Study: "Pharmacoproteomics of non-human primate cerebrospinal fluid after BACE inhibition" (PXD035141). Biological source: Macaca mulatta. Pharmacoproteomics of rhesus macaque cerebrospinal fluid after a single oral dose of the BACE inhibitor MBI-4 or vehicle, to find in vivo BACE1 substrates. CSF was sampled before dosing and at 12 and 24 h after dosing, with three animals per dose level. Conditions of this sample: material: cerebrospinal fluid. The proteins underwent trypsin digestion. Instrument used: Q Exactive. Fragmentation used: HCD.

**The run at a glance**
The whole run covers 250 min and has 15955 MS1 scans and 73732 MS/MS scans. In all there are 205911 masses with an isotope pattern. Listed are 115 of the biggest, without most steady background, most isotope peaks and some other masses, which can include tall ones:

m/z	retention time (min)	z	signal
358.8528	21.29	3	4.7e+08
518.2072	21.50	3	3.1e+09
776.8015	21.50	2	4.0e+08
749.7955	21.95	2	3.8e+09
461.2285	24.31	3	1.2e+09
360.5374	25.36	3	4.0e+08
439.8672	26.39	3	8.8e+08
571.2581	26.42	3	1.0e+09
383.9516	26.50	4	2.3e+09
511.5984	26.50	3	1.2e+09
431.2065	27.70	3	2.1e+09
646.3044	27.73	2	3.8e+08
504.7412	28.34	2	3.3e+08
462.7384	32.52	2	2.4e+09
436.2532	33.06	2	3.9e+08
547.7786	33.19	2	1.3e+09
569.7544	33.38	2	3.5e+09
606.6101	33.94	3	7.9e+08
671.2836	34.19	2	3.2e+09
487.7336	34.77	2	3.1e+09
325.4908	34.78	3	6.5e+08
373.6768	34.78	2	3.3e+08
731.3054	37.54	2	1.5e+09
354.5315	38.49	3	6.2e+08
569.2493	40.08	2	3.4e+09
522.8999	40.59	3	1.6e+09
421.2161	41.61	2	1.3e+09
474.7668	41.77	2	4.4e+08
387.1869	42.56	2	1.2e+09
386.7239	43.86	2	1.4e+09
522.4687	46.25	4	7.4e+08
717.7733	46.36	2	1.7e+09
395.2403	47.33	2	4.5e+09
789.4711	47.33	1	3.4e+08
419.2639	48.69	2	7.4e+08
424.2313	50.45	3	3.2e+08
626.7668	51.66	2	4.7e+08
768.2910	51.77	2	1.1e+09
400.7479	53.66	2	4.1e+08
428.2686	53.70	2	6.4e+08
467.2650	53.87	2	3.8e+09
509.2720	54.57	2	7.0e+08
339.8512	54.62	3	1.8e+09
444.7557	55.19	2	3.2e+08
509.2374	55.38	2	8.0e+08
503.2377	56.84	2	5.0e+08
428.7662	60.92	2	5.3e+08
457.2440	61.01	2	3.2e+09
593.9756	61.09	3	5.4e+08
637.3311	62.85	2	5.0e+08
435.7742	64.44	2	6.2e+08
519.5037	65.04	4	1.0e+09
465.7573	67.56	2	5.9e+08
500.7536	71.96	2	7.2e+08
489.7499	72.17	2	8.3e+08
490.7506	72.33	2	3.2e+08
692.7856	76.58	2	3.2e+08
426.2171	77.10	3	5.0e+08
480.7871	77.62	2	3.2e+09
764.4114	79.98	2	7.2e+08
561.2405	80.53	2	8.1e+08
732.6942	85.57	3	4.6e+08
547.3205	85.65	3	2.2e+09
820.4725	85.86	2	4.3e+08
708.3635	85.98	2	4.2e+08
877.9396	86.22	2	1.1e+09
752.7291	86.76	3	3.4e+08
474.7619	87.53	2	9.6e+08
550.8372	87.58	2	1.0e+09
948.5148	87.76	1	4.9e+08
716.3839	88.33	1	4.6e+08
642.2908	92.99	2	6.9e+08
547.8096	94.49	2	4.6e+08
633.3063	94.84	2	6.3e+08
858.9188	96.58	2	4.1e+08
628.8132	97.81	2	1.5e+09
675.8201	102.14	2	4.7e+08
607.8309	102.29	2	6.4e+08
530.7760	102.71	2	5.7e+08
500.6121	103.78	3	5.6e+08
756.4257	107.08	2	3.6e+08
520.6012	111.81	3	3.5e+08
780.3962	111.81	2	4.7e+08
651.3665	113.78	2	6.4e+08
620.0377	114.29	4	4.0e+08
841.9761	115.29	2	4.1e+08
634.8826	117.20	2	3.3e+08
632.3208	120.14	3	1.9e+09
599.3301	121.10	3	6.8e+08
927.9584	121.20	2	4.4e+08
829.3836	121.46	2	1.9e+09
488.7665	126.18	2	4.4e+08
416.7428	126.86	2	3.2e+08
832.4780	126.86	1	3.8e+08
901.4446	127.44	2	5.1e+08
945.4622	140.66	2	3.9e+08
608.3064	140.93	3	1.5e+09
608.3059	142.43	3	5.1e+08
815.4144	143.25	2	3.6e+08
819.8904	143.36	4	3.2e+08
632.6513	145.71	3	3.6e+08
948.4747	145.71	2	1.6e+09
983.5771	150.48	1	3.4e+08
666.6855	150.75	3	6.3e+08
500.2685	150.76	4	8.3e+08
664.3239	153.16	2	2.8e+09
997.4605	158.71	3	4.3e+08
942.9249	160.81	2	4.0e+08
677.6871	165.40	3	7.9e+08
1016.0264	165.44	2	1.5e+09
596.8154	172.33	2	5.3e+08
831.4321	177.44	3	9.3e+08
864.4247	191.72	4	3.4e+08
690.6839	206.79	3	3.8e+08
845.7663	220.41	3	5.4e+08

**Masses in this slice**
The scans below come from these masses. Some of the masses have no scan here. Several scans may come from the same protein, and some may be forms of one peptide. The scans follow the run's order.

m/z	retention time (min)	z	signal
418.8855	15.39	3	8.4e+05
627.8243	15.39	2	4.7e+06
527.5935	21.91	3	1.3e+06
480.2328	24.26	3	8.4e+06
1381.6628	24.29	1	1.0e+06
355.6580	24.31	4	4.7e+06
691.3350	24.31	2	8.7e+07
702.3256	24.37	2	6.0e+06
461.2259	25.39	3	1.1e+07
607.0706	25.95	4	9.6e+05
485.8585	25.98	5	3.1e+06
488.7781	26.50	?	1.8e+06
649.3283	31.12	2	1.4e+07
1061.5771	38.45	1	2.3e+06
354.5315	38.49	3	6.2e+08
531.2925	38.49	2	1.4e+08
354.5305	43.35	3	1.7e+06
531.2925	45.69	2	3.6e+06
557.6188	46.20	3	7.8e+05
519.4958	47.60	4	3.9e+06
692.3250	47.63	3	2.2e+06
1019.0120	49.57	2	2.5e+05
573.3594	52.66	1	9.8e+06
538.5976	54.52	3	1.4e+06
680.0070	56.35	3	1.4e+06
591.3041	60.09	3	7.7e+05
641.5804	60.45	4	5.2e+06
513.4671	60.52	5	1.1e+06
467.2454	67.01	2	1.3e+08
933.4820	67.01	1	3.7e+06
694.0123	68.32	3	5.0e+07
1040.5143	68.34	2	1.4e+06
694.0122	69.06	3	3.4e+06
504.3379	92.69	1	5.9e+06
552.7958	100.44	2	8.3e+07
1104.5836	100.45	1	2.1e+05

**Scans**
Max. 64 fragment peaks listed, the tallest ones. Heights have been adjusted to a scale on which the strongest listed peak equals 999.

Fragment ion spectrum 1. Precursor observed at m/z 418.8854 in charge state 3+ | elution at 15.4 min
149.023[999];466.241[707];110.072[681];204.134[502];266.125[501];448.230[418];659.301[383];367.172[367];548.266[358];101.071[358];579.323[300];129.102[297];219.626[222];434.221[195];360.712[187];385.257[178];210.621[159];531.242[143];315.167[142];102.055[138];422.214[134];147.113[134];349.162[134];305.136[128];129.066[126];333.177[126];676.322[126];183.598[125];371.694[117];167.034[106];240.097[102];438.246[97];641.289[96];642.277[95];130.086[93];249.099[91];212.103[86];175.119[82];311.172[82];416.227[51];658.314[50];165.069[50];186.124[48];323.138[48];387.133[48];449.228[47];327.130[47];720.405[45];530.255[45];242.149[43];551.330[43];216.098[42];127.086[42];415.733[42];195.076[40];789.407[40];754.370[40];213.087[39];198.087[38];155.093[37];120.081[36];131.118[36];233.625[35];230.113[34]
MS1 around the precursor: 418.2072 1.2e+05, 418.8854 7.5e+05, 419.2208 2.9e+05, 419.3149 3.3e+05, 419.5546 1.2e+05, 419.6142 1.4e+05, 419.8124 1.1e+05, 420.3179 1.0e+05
Explained peaks: 147.113: y1, 204.134: y2, 333.177: y3, 434.221: y4, 548.266: y5, 676.322: y6, 789.407: y7, 266.125: b2, 367.172: b3, 466.241: b4, 233.625: b4^2, 579.323: b5, 129.102: y1-H2O, 130.086: y1-NH3, 186.124: y2-H2O, 315.167: y3-H2O, 530.255: y5-H2O, 531.242: y5-NH3, 658.314: y6-H2O, 659.301: y6-NH3, 249.099: b2-NH3, 349.162: b3-H2O, 448.230: b4-H2O, 438.246: a4, 551.330: a5, 198.087: int(NT-H2O), 212.103: int(QT-H2O), 216.098: int(NT), 230.113: int(QT), 242.149: int(LQ), 101.071: imm. Q, 102.055: imm. E, 110.072: imm. H
Best candidate: HQTVLQNTEGK, almost certain

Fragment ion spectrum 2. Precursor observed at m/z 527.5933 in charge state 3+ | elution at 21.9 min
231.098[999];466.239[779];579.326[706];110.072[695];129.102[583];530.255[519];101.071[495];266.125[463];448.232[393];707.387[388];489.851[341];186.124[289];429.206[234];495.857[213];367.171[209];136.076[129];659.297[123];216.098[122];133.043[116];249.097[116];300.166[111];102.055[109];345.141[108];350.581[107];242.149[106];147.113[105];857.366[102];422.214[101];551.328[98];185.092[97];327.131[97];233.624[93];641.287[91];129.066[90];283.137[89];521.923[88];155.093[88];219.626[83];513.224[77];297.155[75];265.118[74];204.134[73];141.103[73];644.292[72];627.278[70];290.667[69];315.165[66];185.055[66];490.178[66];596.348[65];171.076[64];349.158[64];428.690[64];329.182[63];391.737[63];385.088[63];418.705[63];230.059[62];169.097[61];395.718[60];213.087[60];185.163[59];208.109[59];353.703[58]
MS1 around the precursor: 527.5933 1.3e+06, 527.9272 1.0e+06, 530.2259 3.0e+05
Against scan 1, the neutral mass is about 326.12 Da heavier. Recurring here: that scan's b2, b3, b4, b4^2 and b5. Moved by the same mass: that scan's y2 to 530.255 (y5 here), y3 to 659.297 (y6 here).
Explained peaks: 231.098: y2, 345.141: y3, 530.255: y5, 659.297: y6, 266.125: b2, 367.171: b3, 466.239: b4, 233.624: b4^2, 579.326: b5, 707.387: b6, 213.087: y2-H2O, 327.131: y3-H2O, 513.224: y5-NH3, 641.287: y6-H2O, 857.366: y8-NH3, 428.690: y8-H2O^2, 249.097: b2-NH3, 349.158: b3-H2O, 448.232: b4-H2O, 551.328: a5, 521.923: parent-NH3^3, 186.124: int(GK), 216.098: int(NT), 242.149: int(LQ), 297.155: int(EGK-H2O), 300.166: int(GKN), 315.165: int(EGK), 329.182: int(QTV), 429.206: int(EGKN), 101.071: imm. Q, 102.055: imm. E, 110.072: imm. H
Best candidate: HQTVLQNTEGKNPD, almost certain

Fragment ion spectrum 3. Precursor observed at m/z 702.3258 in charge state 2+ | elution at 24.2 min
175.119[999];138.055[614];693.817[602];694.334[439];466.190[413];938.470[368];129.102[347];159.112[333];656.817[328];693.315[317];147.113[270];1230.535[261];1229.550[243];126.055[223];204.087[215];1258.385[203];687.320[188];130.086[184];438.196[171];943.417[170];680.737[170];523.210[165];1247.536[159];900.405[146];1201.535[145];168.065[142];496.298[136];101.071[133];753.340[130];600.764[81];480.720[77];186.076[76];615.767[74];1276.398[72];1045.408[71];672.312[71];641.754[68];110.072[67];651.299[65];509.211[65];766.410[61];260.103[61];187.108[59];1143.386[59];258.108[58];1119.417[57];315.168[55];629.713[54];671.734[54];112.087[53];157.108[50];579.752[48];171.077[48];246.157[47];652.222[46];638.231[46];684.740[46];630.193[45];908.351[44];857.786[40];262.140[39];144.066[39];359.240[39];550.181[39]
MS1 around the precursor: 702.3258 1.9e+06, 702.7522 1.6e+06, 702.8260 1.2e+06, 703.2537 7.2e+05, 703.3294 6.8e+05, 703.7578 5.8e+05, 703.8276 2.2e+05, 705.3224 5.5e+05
Explained peaks: 175.119: y1, 246.157: y2, 359.240: y3, 496.298: y4, 938.470: y8, 187.108: b2, 315.168: b3, 466.190: b4, 908.351: b8, 1045.408: b9, 523.210: b9^2, 579.752: b10^2, 157.108: y1-H2O, 753.340: y6-NH3, 600.764: y10-NH3^2, 159.112: a2, 438.196: a4, 693.315: parent-H2O^2, 693.817: parent-NH3^2, 101.071: imm. Q, 110.072: imm. H, 112.087: imm. R-NH3
Best candidate: SVQEPANC[Carbamidomethyl]HLAR plus a sodium ion in place of a proton (+21.982 Da), site not determined, highly likely

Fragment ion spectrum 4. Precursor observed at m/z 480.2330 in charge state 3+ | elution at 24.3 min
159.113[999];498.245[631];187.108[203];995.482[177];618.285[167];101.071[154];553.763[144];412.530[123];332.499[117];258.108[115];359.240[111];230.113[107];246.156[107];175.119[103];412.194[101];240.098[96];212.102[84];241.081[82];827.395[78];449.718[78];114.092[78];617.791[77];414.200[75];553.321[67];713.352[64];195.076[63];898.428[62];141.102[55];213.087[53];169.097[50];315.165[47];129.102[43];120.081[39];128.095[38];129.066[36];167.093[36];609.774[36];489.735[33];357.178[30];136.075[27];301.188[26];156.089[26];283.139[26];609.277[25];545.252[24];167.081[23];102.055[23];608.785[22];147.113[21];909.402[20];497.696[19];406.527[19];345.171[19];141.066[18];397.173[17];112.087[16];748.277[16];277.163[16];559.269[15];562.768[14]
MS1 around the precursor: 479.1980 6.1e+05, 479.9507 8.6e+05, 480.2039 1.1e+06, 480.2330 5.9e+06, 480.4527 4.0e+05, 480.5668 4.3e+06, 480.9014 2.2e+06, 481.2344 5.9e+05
Compared with scan 3, the neutral mass is about 35.04 Da heavier. The peaks in common include scan 3's b2, b3, y1, y2 and y3.
Explained peaks: 175.119: y1, 246.156: y2, 359.240: y3, 553.321: y4, 277.163: y4^2, 713.352: y5, 357.178: y5^2, 827.395: y6, 414.200: y6^2, 898.428: y7, 449.718: y7^2, 995.482: y8, 498.245: y8^2, 562.768: y9^2, 187.108: b2, 315.165: b3, 489.735: y8-NH3^2, 553.763: y9-H2O^2, 617.791: y10-H2O^2, 618.285: y10-NH3^2, 169.097: b2-H2O, 159.113: a2, 230.113: int(QE-CO), 240.098: int(QE-H2O), 258.108: int(QE), 283.139: int(PAN), 101.071: imm. Q, 102.055: imm. E, 112.087: imm. R-NH3
Best candidate: SVQEPANC[Carbamidomethyl]H[Carbamidomethyl]LAR, highly likely

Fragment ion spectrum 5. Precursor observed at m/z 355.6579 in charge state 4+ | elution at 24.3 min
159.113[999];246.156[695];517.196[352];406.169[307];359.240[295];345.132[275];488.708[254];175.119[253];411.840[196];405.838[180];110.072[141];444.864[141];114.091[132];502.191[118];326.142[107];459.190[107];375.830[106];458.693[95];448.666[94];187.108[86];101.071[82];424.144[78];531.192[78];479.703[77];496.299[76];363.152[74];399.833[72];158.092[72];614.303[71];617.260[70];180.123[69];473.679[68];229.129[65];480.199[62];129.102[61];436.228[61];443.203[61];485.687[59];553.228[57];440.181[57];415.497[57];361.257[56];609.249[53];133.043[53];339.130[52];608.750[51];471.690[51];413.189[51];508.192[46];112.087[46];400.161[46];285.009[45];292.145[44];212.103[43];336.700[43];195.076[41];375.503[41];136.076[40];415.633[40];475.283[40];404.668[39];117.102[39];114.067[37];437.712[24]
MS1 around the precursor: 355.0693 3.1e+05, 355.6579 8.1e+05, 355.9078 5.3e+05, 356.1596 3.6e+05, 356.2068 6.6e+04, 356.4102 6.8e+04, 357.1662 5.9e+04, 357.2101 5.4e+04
Explained peaks: -
Best candidate: unidentified

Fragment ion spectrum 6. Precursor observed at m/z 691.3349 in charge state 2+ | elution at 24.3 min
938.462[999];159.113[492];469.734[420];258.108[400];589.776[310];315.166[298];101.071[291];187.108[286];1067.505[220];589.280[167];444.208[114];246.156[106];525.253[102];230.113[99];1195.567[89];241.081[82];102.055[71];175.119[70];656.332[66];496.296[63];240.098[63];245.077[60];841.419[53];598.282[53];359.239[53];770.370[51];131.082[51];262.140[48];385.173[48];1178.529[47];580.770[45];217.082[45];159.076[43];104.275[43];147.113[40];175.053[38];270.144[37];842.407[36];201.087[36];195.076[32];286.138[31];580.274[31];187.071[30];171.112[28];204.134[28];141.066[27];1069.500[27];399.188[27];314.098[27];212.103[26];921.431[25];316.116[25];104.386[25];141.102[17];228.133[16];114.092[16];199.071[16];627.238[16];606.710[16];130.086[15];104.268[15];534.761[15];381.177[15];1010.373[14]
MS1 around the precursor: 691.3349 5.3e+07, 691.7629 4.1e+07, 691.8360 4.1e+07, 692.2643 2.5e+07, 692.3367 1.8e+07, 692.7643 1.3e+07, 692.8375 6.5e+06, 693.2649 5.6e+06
Against scan 4, this peptide measures about 57.02 Da lighter. Recurring here: that scan's b2, b3, y1, y2 and y3. Shifted by that mass, divided by the ion's charge: that scan's y4 to 496.296, y5 to 656.332, y6 to 770.370, y8 to 938.462, y8^2 to 469.734.
Explained peaks: 175.119: y1, 246.156: y2, 359.239: y3, 496.296: y4, 656.332: y5, 770.370: y6, 938.462: y8, 469.734: y8^2, 1067.505: y9, 1195.567: y10, 598.282: y10^2, 187.108: b2, 315.166: b3, 444.208: b4, 921.431: y8-NH3, 525.253: y9-H2O^2, 1178.529: y10-NH3, 589.280: y10-H2O^2, 589.776: y10-NH3^2, 159.113: a2, 228.133: int(VQ), 230.113: int(QE-CO), 240.098: int(QE-H2O), 258.108: int(QE), 101.071: imm. Q, 102.055: imm. E
Best candidate: SVQEPANC[Carbamidomethyl]HLAR, almost certain

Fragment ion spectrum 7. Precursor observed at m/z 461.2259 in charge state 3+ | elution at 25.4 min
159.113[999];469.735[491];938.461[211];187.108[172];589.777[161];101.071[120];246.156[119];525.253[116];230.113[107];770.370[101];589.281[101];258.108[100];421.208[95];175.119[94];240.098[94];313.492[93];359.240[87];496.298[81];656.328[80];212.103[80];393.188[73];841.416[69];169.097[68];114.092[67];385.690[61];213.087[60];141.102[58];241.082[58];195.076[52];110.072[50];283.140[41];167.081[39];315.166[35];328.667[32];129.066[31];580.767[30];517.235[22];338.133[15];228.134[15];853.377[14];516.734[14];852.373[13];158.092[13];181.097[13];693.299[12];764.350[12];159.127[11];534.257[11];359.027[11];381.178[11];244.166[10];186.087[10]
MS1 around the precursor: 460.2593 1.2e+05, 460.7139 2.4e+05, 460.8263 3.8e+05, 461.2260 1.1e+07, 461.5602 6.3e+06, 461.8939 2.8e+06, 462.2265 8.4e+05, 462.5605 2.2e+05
Same neutral mass as scan 6, at another charge. Recurring here: that scan's y1, y2, y3, y4, y5, y6, y8 and y8^2.
Explained peaks: 175.119: y1, 246.156: y2, 359.240: y3, 496.298: y4, 656.328: y5, 328.667: y5^2, 770.370: y6, 385.690: y6^2, 841.416: y7, 421.208: y7^2, 938.461: y8, 469.735: y8^2, 534.257: y9^2, 187.108: b2, 315.166: b3, 158.092: y1-NH3, 525.253: y9-H2O^2, 589.281: y10-H2O^2, 589.777: y10-NH3^2, 169.097: b2-H2O, 159.113: a2, 186.087: int(AN), 228.134: int(VQ), 230.113: int(QE-CO), 240.098: int(QE-H2O), 258.108: int(QE), 283.140: int(PAN), 101.071: imm. Q, 110.072: imm. H
Best candidate: SVQEPANC[Carbamidomethyl]HLAR, almost certain

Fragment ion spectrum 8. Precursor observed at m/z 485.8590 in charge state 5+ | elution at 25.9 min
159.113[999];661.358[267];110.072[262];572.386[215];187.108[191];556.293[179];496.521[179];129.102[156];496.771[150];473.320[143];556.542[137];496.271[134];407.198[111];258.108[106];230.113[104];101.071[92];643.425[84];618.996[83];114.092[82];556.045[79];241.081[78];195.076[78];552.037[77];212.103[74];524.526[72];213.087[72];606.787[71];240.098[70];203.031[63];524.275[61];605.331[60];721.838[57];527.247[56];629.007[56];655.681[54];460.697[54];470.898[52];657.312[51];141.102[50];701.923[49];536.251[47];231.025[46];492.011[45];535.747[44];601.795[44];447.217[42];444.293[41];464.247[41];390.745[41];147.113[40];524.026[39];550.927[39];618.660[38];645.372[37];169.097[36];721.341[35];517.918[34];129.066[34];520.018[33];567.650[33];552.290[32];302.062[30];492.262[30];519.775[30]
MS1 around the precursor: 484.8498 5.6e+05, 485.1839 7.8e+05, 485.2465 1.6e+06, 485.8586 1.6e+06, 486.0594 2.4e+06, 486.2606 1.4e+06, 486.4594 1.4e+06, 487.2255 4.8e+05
Explained peaks: 147.113: y1, 473.320: y4, 572.386: y5, 643.425: y6, 390.745: y7^2, 701.923: y13^2, 605.331: y16^3, 629.007: y17^3, 661.358: y18^3, 187.108: b2, 129.102: y1-H2O, 169.097: b2-H2O, 159.113: a2, 212.103: int(PN), 230.113: int(QE-CO), 240.098: int(QE-H2O), 258.108: int(QE), 101.071: imm. Q, 110.072: imm. H
Best candidate: SVQEPANC[Carbamidomethyl]HLARAPNHAVVARK, almost certain

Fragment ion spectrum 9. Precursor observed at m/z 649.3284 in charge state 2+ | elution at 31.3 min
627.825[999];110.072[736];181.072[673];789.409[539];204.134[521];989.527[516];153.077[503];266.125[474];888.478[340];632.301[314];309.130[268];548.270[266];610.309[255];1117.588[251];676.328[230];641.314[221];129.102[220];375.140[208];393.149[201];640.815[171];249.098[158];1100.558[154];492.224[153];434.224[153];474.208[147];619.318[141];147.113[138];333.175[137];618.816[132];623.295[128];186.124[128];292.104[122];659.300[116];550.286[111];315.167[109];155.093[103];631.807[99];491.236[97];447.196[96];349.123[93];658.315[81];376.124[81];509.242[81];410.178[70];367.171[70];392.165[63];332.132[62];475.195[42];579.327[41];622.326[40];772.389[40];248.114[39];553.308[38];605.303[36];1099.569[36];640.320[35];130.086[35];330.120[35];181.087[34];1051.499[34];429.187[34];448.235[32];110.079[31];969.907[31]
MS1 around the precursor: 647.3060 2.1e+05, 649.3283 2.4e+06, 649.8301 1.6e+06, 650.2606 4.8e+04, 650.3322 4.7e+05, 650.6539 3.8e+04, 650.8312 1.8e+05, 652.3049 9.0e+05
Relative to scan 1, this peptide measures about 43.01 Da heavier. Shared peaks include scan 1's y1, y2, y3, y4, y5, y6 and y7. Shifted by that mass: that scan's b2 to 309.130, b3 to 410.178, b4 to 509.242, b5 to 622.326.
Explained peaks: 147.113: y1, 204.134: y2, 333.175: y3, 434.224: y4, 548.270: y5, 676.328: y6, 789.409: y7, 888.478: y8, 989.527: y9, 1117.588: y10, 181.072: b1, 309.130: b2, 410.178: b3, 509.242: b4, 622.326: b5, 129.102: y1-H2O, 130.086: y1-NH3, 186.124: y2-H2O, 315.167: y3-H2O, 266.125: y5-NH3^2, 658.315: y6-H2O, 659.300: y6-NH3, 772.389: y7-NH3, 1099.569: y10-H2O, 1100.558: y10-NH3, 550.286: y10-H2O^2, 292.104: b2-NH3, 392.165: b3-H2O, 393.149: b3-NH3, 491.236: b4-H2O, 492.224: b4-NH3, 605.303: b5-NH3, 153.077: a1, 640.320: parent-H2O^2, 640.815: parent-NH3^2, 110.072: imm. H, 641.314: parent-NH3^2 M+1
Best candidate: [Carbamyl]-HQTVLQNTEGK, highly likely

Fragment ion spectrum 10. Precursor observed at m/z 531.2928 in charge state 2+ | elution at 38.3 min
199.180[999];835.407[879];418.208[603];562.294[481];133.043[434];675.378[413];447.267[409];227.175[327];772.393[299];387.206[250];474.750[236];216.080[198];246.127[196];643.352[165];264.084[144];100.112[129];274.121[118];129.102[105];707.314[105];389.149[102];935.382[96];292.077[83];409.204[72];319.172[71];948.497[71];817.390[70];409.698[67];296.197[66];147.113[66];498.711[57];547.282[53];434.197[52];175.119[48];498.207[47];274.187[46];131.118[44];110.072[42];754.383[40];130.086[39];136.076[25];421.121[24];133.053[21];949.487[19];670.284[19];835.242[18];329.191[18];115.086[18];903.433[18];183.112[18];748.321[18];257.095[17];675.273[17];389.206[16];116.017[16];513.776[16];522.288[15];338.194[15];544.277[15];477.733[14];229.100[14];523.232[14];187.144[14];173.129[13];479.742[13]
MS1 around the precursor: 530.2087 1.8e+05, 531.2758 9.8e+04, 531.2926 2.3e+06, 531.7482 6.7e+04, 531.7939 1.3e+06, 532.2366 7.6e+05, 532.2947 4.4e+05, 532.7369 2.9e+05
Explained peaks: 147.113: y1, 447.267: y4, 562.294: y5, 675.378: y6, 338.194: y6^2, 835.407: y7, 418.208: y7^2, 948.497: y8, 474.750: y8^2, 227.175: b2, 387.206: b3, 129.102: y1-H2O, 130.086: y1-NH3, 329.191: y6-H2O^2, 817.390: y7-H2O, 409.204: y7-H2O^2, 409.698: y7-NH3^2, 199.180: a2, 522.288: parent-H2O^2, 246.127: int(LC[Carbamidomethyl]-CO), 274.121: int(LC[Carbamidomethyl]), 389.149: int(C[Carbamidomethyl]LD), 133.043: imm. C(cam)
Best candidate: LLC[Carbamidomethyl]LDGSRK, almost certain
Likely interfering peptide: C[Carbamidomethyl]MEGGLSGPR, 2+, precursor 532.23. Ions: 175.119: y1, 292.077: b2, 421.121: b3, 643.352: y7, 772.393: y8, 903.433: y9

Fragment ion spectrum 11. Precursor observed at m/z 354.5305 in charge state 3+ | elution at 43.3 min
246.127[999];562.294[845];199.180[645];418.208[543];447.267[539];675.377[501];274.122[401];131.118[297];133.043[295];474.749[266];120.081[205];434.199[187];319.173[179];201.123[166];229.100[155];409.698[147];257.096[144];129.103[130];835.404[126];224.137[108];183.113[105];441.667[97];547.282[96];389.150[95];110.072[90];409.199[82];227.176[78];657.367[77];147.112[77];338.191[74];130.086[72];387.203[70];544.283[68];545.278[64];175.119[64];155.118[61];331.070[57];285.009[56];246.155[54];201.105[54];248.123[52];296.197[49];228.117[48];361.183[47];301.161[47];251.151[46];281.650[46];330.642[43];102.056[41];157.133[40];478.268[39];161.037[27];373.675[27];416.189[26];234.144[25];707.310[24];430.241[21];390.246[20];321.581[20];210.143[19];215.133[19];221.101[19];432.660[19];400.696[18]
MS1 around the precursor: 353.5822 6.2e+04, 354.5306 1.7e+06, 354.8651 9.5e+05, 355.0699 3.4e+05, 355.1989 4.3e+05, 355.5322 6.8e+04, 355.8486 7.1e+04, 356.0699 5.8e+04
Same neutral mass as scan 10, at another charge, but 5 min later. Shared peaks include scan 10's y1, y4, y5, y6, y6^2, y7, y7^2 and y8^2.
Explained peaks: 147.112: y1, 390.246: y3, 447.267: y4, 224.137: y4^2, 562.294: y5, 281.650: y5^2, 675.377: y6, 338.191: y6^2, 835.404: y7, 418.208: y7^2, 474.749: y8^2, 227.176: b2, 387.203: b3, 129.103: y1-H2O, 130.086: y1-NH3, 430.241: y4-NH3, 215.133: y4-H2O^2, 544.283: y5-H2O, 657.367: y6-H2O, 409.199: y7-H2O^2, 409.698: y7-NH3^2, 199.180: a2, 246.127: int(LC[Carbamidomethyl]-CO), 274.122: int(LC[Carbamidomethyl]), 301.161: int(GSR), 389.150: int(C[Carbamidomethyl]LD), 416.189: int(DGSR), 133.043: imm. C(cam)
Best candidate: LLC[Carbamidomethyl]LDGSRK, almost certain

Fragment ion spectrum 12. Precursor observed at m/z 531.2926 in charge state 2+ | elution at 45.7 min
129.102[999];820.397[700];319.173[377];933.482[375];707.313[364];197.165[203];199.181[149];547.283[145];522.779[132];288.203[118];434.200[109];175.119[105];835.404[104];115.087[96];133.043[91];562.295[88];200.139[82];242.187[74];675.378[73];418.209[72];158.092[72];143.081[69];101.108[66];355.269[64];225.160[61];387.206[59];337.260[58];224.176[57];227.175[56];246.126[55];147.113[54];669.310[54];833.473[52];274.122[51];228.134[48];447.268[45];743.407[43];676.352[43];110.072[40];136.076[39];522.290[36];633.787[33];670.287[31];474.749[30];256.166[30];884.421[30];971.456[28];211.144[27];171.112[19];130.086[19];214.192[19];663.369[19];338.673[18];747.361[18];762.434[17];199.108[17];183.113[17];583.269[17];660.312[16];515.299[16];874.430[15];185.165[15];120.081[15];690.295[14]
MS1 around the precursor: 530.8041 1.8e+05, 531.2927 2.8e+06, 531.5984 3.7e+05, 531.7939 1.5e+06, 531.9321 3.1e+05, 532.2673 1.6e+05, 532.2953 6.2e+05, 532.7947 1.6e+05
Explained peaks: 175.119: y1, 319.173: y3, 434.200: y4, 547.283: y5, 707.313: y6, 820.397: y7, 933.482: y8, 242.187: b2, 355.269: b3, 515.299: b4, 743.407: b6, 158.092: y1-NH3, 224.176: b2-H2O, 225.160: b2-NH3, 337.260: b3-H2O, 101.108: a1, 214.192: a2, 522.290: parent-H2O^2, 522.779: parent-NH3^2, 199.181: int(LL-CO), 227.175: int(LL), 246.126: int(LC[Carbamidomethyl]-CO), 274.122: int(LC[Carbamidomethyl]), 387.206: int(LLC[Carbamidomethyl]), 133.043: imm. C(cam)
Best candidate: KLLC[Carbamidomethyl]LDGSR, almost certain

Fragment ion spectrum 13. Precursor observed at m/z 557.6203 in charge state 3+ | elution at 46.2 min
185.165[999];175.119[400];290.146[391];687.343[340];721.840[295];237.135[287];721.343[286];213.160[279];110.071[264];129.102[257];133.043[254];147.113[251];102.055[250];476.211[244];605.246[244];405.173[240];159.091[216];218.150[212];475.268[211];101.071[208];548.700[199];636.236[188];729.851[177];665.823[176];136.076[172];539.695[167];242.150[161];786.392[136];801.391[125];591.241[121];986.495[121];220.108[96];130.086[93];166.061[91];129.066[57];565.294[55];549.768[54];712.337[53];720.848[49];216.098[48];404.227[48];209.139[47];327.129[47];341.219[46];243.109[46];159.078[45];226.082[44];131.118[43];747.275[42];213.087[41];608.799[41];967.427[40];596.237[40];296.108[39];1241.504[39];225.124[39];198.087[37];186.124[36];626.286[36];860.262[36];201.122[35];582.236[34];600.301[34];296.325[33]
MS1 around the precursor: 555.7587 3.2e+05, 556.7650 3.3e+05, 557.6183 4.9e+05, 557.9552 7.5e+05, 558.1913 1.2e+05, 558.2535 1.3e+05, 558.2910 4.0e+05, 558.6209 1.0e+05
Explained peaks: 147.113: y1, 218.150: y2, 404.227: y3, 475.268: y4, 687.343: y6, 801.391: y7, 986.495: y9, 608.799: y11^2, 665.823: y12^2, 729.851: y13^2, 786.392: y14^2, 213.160: b2, 341.219: b3, 129.102: y1-H2O, 130.086: y1-NH3, 201.122: y2-NH3, 549.768: y10-NH3^2, 720.848: y13-H2O^2, 721.343: y13-NH3^2, 185.165: a2, 186.124: int(GK), 198.087: int(NT-H2O), 213.087: int(PD), 216.098: int(NT), 242.150: int(LQ), 243.109: int(QN), 327.129: int(NPD), 101.071: imm. Q, 102.055: imm. E, 159.091: imm. W, 721.840: y13-NH3^2 M+1
Best candidate: VLQNTEGKNPDAWAK, almost certain

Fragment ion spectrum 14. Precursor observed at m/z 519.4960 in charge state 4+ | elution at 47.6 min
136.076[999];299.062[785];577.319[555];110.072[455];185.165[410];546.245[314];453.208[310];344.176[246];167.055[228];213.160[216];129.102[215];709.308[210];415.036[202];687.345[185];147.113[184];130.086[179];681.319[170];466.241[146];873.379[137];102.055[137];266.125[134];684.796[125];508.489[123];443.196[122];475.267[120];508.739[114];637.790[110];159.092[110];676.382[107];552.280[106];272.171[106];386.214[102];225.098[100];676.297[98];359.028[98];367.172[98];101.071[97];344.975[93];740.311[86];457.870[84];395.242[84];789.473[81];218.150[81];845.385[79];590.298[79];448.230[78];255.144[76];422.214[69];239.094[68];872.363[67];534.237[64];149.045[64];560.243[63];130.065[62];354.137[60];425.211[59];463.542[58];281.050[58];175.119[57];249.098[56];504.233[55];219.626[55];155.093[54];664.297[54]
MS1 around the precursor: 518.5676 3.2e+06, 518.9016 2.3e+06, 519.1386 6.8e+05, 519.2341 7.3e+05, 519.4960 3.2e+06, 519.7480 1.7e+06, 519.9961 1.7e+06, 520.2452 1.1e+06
Against scan 13, the neutral mass is about 404.12 Da heavier. Recurring here: that scan's y1, y2, y4 and y6.
Explained peaks: 147.113: y1, 218.150: y2, 475.267: y4, 590.298: y5, 687.345: y6, 344.176: y6^2, 684.796: y12^2, 266.125: b2, 367.172: b3, 466.241: b4, 637.790: b11^2, 463.542: b12^3, 534.237: b14^3, 129.102: y1-H2O, 130.086: y1-NH3, 740.311: y13-NH3^2, 249.098: b2-NH3, 448.230: b4-H2O, 101.071: imm. Q, 110.072: imm. H, 159.092: imm. W
Best candidate: HQTVLQNTEGKNPDAWAK plus a calcium ion in place of two protons (+37.947 Da), site not determined, highly likely

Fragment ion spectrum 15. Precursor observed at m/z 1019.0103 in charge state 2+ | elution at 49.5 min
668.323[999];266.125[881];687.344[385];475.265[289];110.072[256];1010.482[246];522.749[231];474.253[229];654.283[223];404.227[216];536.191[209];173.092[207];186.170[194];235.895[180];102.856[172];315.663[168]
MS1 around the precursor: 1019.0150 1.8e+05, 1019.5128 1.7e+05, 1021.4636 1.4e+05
Compared with scan 14, the neutral mass is about 37.95 Da lighter. The peaks in common include scan 14's b2, y4 and y6.
Explained peaks: 404.227: y3, 475.265: y4, 687.344: y6, 266.125: b2, 1010.482: parent-NH3^2, 110.072: imm. H
Best candidate: HQTVLQNTEGKNPDAWAK, about even

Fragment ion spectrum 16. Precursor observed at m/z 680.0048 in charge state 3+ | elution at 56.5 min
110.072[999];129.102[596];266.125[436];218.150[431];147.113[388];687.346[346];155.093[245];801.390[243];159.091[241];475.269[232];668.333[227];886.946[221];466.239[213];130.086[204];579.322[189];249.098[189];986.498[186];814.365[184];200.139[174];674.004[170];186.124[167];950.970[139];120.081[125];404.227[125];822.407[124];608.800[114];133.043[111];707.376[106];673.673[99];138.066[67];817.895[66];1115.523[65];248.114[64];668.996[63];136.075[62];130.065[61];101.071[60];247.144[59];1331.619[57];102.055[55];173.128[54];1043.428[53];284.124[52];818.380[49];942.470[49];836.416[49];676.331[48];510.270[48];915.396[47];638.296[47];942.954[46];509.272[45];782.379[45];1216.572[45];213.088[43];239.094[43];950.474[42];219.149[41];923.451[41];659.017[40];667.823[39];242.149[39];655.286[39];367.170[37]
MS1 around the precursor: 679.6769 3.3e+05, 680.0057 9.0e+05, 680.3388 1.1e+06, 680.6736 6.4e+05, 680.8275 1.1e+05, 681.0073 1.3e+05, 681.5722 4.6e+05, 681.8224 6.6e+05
Relative to scan 14, this peptide measures about 36.96 Da lighter. Recurring here: scan 14's b2, b3, b4, y1, y2, y4 and y6.
Explained peaks: 147.113: y1, 218.150: y2, 404.227: y3, 475.269: y4, 687.346: y6, 801.390: y7, 986.498: y9, 1216.572: y11, 608.800: y11^2, 1331.619: y12, 836.416: y15^2, 886.946: y16^2, 950.970: y17^2, 266.125: b2, 367.170: b3, 466.239: b4, 579.322: b5, 707.376: b6, 822.407: b7, 923.451: b8, 676.331: b12^2, 782.379: b14^2, 817.895: b15^2, 129.102: y1-H2O, 130.086: y1-NH3, 200.139: y2-H2O, 942.470: y17-NH3^2, 248.114: b2-H2O, 249.098: b2-NH3, 667.823: b12-NH3^2, 674.004: parent-H2O^3, 186.124: int(GK), 213.088: int(PD), 242.149: int(LQ), 284.124: int(PDA), 101.071: imm. Q, 102.055: imm. E, 110.072: imm. H, 159.091: imm. W
Best candidate: HQTVLQN[Deamidated]TEGKNPDAWAK, almost certain

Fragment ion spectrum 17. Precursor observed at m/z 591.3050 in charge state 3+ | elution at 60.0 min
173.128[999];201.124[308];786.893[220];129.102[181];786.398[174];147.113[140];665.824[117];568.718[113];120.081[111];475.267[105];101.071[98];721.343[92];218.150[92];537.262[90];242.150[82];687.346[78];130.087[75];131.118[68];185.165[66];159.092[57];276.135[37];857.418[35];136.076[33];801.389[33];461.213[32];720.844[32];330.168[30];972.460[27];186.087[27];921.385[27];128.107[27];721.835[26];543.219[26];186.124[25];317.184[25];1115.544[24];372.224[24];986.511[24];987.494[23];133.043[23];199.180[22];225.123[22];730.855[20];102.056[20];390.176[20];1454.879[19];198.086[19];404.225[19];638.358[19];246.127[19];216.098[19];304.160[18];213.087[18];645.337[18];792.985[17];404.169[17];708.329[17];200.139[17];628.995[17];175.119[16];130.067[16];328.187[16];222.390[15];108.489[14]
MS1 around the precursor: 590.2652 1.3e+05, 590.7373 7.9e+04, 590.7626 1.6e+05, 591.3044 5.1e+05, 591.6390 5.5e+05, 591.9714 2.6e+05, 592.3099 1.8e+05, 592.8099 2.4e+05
Relative to scan 13, the neutral mass is about 101.05 Da heavier. Recurring here: scan 13's y1, y2, y3, y4, y6, y7, y9 and y12^2.
Explained peaks: 147.113: y1, 218.150: y2, 404.225: y3, 475.267: y4, 687.346: y6, 801.389: y7, 986.511: y9, 1115.544: y10, 665.824: y12^2, 201.124: b2, 786.398: b7, 129.102: y1-H2O, 130.087: y1-NH3, 200.139: y2-H2O, 720.844: y13-H2O^2, 721.343: y13-NH3^2, 173.128: a2, 186.124: int(GK), 198.086: int(NT-H2O), 213.087: int(PD), 216.098: int(NT), 242.150: int(LQ), 101.071: imm. Q, 102.056: imm. E, 159.092: imm. W
Best candidate: TVLQNTEGKNPDAWAK, almost certain

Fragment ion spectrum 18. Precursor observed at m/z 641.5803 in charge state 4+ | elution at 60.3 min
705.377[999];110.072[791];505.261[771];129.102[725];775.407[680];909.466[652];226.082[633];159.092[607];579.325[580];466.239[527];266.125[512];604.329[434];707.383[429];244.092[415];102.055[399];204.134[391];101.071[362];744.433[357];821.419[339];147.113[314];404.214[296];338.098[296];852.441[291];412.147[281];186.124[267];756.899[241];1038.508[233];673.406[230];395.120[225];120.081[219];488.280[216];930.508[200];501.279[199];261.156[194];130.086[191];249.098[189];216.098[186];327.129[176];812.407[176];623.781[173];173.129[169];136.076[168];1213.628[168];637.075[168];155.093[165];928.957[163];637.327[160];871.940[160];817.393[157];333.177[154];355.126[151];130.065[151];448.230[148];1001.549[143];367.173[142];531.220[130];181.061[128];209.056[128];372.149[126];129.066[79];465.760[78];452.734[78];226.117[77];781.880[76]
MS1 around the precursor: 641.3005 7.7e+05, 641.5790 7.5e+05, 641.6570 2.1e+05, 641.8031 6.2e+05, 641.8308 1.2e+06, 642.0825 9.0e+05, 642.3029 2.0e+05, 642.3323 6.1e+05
Relative to scan 2, the neutral mass is about 982.53 Da heavier. The peaks in common include scan 2's b2, b3, b4, b5 and b6. Shifted by that mass: scan 2's y2 to 1213.628 (y10 here).
Explained peaks: 147.113: y1, 261.156: y2, 488.280: y4, 673.406: y5, 744.433: y6, 930.508: y7, 465.760: y7^2, 1001.549: y8, 501.279: y8^2, 1213.628: y10, 756.899: y13^2, 871.940: y15^2, 928.957: y16^2, 266.125: b2, 367.173: b3, 466.239: b4, 579.325: b5, 707.383: b6, 821.419: b7, 781.880: b14^2, 817.393: b15^2, 1038.508: b18^2, 129.102: y1-H2O, 130.086: y1-NH3, 812.407: y14-H2O^2, 249.098: b2-NH3, 448.230: b4-H2O, 452.734: b8-H2O^2, 637.075: parent-H2O^4, 637.327: parent-NH3^4, 186.124: int(GK), 216.098: int(NT), 327.129: int(NPD), 101.071: imm. Q, 102.055: imm. E, 110.072: imm. H, 159.092: imm. W
Best candidate: HQTVLQNTEGKNPDAWAK[Carbamidomethyl]NLNK, highly likely

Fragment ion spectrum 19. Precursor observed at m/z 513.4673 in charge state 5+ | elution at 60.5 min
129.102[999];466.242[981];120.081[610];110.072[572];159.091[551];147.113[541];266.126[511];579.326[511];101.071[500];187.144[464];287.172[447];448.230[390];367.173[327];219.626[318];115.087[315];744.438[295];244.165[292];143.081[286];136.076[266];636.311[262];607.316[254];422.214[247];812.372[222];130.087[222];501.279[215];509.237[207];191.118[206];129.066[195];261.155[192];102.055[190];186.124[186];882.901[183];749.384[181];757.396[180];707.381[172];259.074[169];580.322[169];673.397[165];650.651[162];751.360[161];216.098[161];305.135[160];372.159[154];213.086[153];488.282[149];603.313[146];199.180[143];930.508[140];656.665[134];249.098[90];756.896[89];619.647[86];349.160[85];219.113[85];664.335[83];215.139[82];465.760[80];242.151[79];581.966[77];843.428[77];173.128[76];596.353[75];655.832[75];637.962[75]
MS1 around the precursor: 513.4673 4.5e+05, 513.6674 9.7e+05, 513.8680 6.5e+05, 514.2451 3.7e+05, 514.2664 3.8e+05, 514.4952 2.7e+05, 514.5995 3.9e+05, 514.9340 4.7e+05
Same neutral mass as scan 18, in a different charge state and at about the same time. The peaks in common include that scan's y2, y4, y5, y6, y7, y7^2, y8^2 and y13^2.
Explained peaks: 147.113: y1, 261.155: y2, 488.282: y4, 673.397: y5, 744.438: y6, 930.508: y7, 465.760: y7^2, 501.279: y8^2, 607.316: y10^2, 664.335: y11^2, 756.896: y13^2, 619.647: y16^3, 266.126: b2, 367.173: b3, 466.242: b4, 579.326: b5, 707.381: b6, 129.102: y1-H2O, 130.087: y1-NH3, 655.832: y11-NH3^2, 249.098: b2-NH3, 349.160: b3-H2O, 448.230: b4-H2O, 186.124: int(GK), 213.086: int(PD), 216.098: int(NT), 242.151: int(LQ), 101.071: imm. Q, 102.055: imm. E, 110.072: imm. H, 159.091: imm. W
Best candidate: HQTVLQNTEGKNPDAWAK[Carbamidomethyl]NLNK, highly likely

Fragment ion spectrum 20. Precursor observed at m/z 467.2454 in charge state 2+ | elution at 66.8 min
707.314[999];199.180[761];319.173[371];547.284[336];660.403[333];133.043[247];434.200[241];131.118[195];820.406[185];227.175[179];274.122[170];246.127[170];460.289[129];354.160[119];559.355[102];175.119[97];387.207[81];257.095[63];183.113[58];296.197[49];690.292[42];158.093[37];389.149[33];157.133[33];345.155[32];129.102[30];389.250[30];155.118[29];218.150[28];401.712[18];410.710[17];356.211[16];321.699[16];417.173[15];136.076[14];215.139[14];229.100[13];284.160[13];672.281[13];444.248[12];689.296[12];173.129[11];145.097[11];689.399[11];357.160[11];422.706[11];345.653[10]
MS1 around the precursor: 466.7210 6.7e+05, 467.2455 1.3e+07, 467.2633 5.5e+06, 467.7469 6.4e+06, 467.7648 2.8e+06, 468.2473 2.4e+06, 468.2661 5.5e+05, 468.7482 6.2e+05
Relative to scan 11, the neutral mass is about 128.09 Da lighter. Shared peaks include scan 11's b2 and b3. Moved by the same mass, divided by the ion's charge: that scan's y4 to 319.173 (y3 here), y5 to 434.200 (y4 here), y6 to 547.284 (y5 here), y7 to 707.314 (y6 here), y7^2 to 354.160 (y6^2 here).
Explained peaks: 175.119: y1, 319.173: y3, 434.200: y4, 547.284: y5, 707.314: y6, 354.160: y6^2, 820.406: y7, 227.175: b2, 387.207: b3, 158.093: y1-NH3, 417.173: y4-NH3, 690.292: y6-NH3, 345.155: y6-H2O^2, 199.180: a2, 246.127: int(LC[Carbamidomethyl]-CO), 274.122: int(LC[Carbamidomethyl]), 389.149: int(C[Carbamidomethyl]LD), 133.043: imm. C(cam)
Best candidate: LLC[Carbamidomethyl]LDGSR, almost certain

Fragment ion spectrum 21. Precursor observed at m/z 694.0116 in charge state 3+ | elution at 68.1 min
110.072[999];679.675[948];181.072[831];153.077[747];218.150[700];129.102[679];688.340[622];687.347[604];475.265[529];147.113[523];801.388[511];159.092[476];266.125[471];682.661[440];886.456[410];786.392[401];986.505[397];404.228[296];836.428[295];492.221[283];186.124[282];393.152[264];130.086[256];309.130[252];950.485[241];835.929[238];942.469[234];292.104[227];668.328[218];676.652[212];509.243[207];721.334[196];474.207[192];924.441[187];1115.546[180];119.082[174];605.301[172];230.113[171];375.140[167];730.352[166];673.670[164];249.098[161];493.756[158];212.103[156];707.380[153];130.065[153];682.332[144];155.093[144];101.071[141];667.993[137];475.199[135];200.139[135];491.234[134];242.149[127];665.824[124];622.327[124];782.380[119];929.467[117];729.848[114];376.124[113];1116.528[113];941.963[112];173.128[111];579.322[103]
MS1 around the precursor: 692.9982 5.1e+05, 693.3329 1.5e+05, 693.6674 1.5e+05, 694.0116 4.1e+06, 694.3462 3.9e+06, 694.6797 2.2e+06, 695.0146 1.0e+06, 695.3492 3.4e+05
Against scan 9, the neutral mass is about 782.37 Da heavier. The peaks in common include that scan's b1, b2, b4, b5 and y1. Shifted by that mass: scan 9's y2 to 986.505 (y9 here), y3 to 1115.546 (y10 here).
Explained peaks: 147.113: y1, 218.150: y2, 404.228: y3, 475.265: y4, 687.347: y6, 801.388: y7, 986.505: y9, 493.756: y9^2, 1115.546: y10, 665.824: y12^2, 729.848: y13^2, 786.392: y14^2, 835.929: y15^2, 886.456: y16^2, 950.485: y17^2, 181.072: b1, 309.130: b2, 509.243: b4, 622.327: b5, 129.102: y1-H2O, 130.086: y1-NH3, 200.139: y2-H2O, 721.334: y13-NH3^2, 941.963: y17-NH3^2, 292.104: b2-NH3, 393.152: b3-NH3, 491.234: b4-H2O, 492.221: b4-NH3, 605.301: b5-NH3, 153.077: a1, 688.340: parent-NH3^3, 186.124: int(GK), 212.103: int(NP), 230.113: int(QT), 242.149: int(LQ), 101.071: imm. Q, 110.072: imm. H, 159.092: imm. W, 730.352: y13^2 M+1, 836.428: y15^2 M+1, 942.469: y17-NH3^2 M+1
Best candidate: [Carbamyl]-HQTVLQNTEGKNPDAWAK, highly likely

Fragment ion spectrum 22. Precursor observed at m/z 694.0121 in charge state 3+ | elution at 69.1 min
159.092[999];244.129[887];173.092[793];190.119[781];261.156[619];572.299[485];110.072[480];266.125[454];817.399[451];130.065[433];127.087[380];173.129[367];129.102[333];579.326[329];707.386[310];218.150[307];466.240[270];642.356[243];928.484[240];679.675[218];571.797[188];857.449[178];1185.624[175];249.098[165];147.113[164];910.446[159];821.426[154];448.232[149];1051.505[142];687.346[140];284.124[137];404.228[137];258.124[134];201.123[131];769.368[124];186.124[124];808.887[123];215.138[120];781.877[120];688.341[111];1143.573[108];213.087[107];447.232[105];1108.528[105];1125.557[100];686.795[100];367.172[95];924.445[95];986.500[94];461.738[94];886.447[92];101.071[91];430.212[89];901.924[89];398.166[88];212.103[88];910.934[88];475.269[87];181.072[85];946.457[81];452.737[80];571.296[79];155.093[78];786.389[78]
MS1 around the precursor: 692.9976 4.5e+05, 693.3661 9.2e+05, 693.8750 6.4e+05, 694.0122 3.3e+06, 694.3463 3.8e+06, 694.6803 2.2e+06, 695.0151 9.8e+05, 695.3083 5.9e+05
Explained peaks: -
Best candidate: no confident match

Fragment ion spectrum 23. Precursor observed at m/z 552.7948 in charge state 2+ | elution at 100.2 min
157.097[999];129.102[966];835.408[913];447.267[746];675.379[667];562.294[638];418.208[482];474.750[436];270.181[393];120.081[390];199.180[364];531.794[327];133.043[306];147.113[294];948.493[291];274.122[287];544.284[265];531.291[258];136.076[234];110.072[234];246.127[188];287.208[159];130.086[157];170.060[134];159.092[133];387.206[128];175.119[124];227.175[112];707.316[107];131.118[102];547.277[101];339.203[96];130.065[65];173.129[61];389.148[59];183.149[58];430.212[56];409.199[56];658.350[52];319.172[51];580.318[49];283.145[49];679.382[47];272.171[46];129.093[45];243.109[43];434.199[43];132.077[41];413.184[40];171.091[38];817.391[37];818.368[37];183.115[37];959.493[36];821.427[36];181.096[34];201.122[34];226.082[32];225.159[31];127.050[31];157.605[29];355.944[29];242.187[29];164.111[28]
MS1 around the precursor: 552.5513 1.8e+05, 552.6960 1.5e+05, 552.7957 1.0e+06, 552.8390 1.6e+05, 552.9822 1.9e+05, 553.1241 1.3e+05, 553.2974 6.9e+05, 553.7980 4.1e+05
Compared with scan 10, this peptide measures about 43.00 Da heavier. The peaks in common include that scan's y1, y4, y5, y6, y7, y7^2, y8 and y8^2. Moved by the same mass: scan 10's b2 to 270.181, b3 to 430.212.
Explained peaks: 147.113: y1, 447.267: y4, 562.294: y5, 675.379: y6, 835.408: y7, 418.208: y7^2, 948.493: y8, 474.750: y8^2, 157.097: b1, 270.181: b2, 430.212: b3, 130.086: y1-NH3, 658.350: y6-NH3, 817.391: y7-H2O, 409.199: y7-H2O^2, 129.102: a1, 242.187: a2, 544.284: parent-NH3^2, 246.127: int(LC[Carbamidomethyl]-CO), 274.122: int(LC[Carbamidomethyl]), 387.206: int(LC[Carbamidomethyl]L), 389.148: int(C[Carbamidomethyl]LD), 133.043: imm. C(cam)
Best candidate: [Carbamyl]-LLC[Carbamidomethyl]LDGSRK, highly likely

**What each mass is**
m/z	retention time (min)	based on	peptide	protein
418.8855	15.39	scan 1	HQTVLQNTEGK	Serotransferrin (F7DHR8)
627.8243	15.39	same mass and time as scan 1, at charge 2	HQTVLQNTEGK	Serotransferrin (F7DHR8)
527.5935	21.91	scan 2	HQTVLQNTEGKNPD	Serotransferrin (F7DHR8)
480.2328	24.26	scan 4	SVQEPANC[Carbamidomethyl]H[Carbamidomethyl]LAR	Serotransferrin (F7DHR8)
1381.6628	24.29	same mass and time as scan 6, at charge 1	SVQEPANC[Carbamidomethyl]HLAR	Serotransferrin (F7DHR8)
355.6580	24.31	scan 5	no label	-
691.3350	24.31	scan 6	SVQEPANC[Carbamidomethyl]HLAR	Serotransferrin (F7DHR8)
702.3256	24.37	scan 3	SVQEPANC[Carbamidomethyl]HLAR + a sodium ion in place of a proton (+21.982 Da) (site open)	Serotransferrin (F7DHR8)
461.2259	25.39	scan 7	SVQEPANC[Carbamidomethyl]HLAR	Serotransferrin (F7DHR8)
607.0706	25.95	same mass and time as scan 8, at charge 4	SVQEPANC[Carbamidomethyl]HLARAPNHAVVARK	Serotransferrin (F7DHR8)
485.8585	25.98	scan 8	SVQEPANC[Carbamidomethyl]HLARAPNHAVVARK	Serotransferrin (F7DHR8)
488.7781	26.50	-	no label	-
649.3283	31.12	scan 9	[Carbamyl]-HQTVLQNTEGK	Serotransferrin (F7DHR8)
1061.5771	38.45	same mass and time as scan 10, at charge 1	LLC[Carbamidomethyl]LDGSRK	Serotransferrin (F7DHR8)
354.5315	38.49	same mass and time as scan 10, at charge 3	LLC[Carbamidomethyl]LDGSRK	Serotransferrin (F7DHR8)
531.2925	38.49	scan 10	LLC[Carbamidomethyl]LDGSRK	Serotransferrin (F7DHR8)
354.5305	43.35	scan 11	LLC[Carbamidomethyl]LDGSRK	Serotransferrin (F7DHR8)
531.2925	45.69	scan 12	KLLC[Carbamidomethyl]LDGSR	Serotransferrin (F7DHR8)
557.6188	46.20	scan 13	VLQNTEGKNPDAWAK	Serotransferrin (F7DHR8)
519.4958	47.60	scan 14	HQTVLQNTEGKNPDAWAK with a calcium ion in place of two protons (+37.947 Da); the site is not settled	Serotransferrin (F7DHR8)
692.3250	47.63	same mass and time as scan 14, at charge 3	HQTVLQNTEGKNPDAWAK with a calcium ion in place of two protons (+37.947 Da) (unlocalised)	Serotransferrin (F7DHR8)
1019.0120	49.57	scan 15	HQTVLQNTEGKNPDAWAK (uncertain)	Serotransferrin (F7DHR8), if the peptide is right
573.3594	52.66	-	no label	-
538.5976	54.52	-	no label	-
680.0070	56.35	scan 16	HQTVLQN[Deamidated]TEGKNPDAWAK	Serotransferrin (F7DHR8)
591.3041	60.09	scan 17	TVLQNTEGKNPDAWAK	Serotransferrin (F7DHR8)
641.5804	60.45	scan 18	HQTVLQNTEGKNPDAWAK[Carbamidomethyl]NLNK	Serotransferrin (F7DHR8)
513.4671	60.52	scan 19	HQTVLQNTEGKNPDAWAK[Carbamidomethyl]NLNK	Serotransferrin (F7DHR8)
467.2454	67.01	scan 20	LLC[Carbamidomethyl]LDGSR	Serotransferrin (F7DHR8)
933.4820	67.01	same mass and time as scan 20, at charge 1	LLC[Carbamidomethyl]LDGSR	Serotransferrin (F7DHR8)
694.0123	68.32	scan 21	[Carbamyl]-HQTVLQNTEGKNPDAWAK	Serotransferrin (F7DHR8)
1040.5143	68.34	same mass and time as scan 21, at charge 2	[Carbamyl]-HQTVLQNTEGKNPDAWAK	Serotransferrin (F7DHR8)
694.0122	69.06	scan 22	no label	-
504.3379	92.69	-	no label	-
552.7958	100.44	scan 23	[Carbamyl]-LLC[Carbamidomethyl]LDGSRK	Serotransferrin (F7DHR8)
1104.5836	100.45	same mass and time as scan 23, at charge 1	[Carbamyl]-LLC[Carbamidomethyl]LDGSRK	Serotransferrin (F7DHR8)

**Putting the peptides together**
- Scans 1, 2, 3, 4, 6, 7, 8, 9, 10, 11, 12, 13, 14, 16, 17, 18, 19, 20, 21 and 23: 11 peptides of Serotransferrin (TF, F7DHR8). These scans cover residues 554-575 and 579-610 of its 698 residues. Scan 15 may belong here too.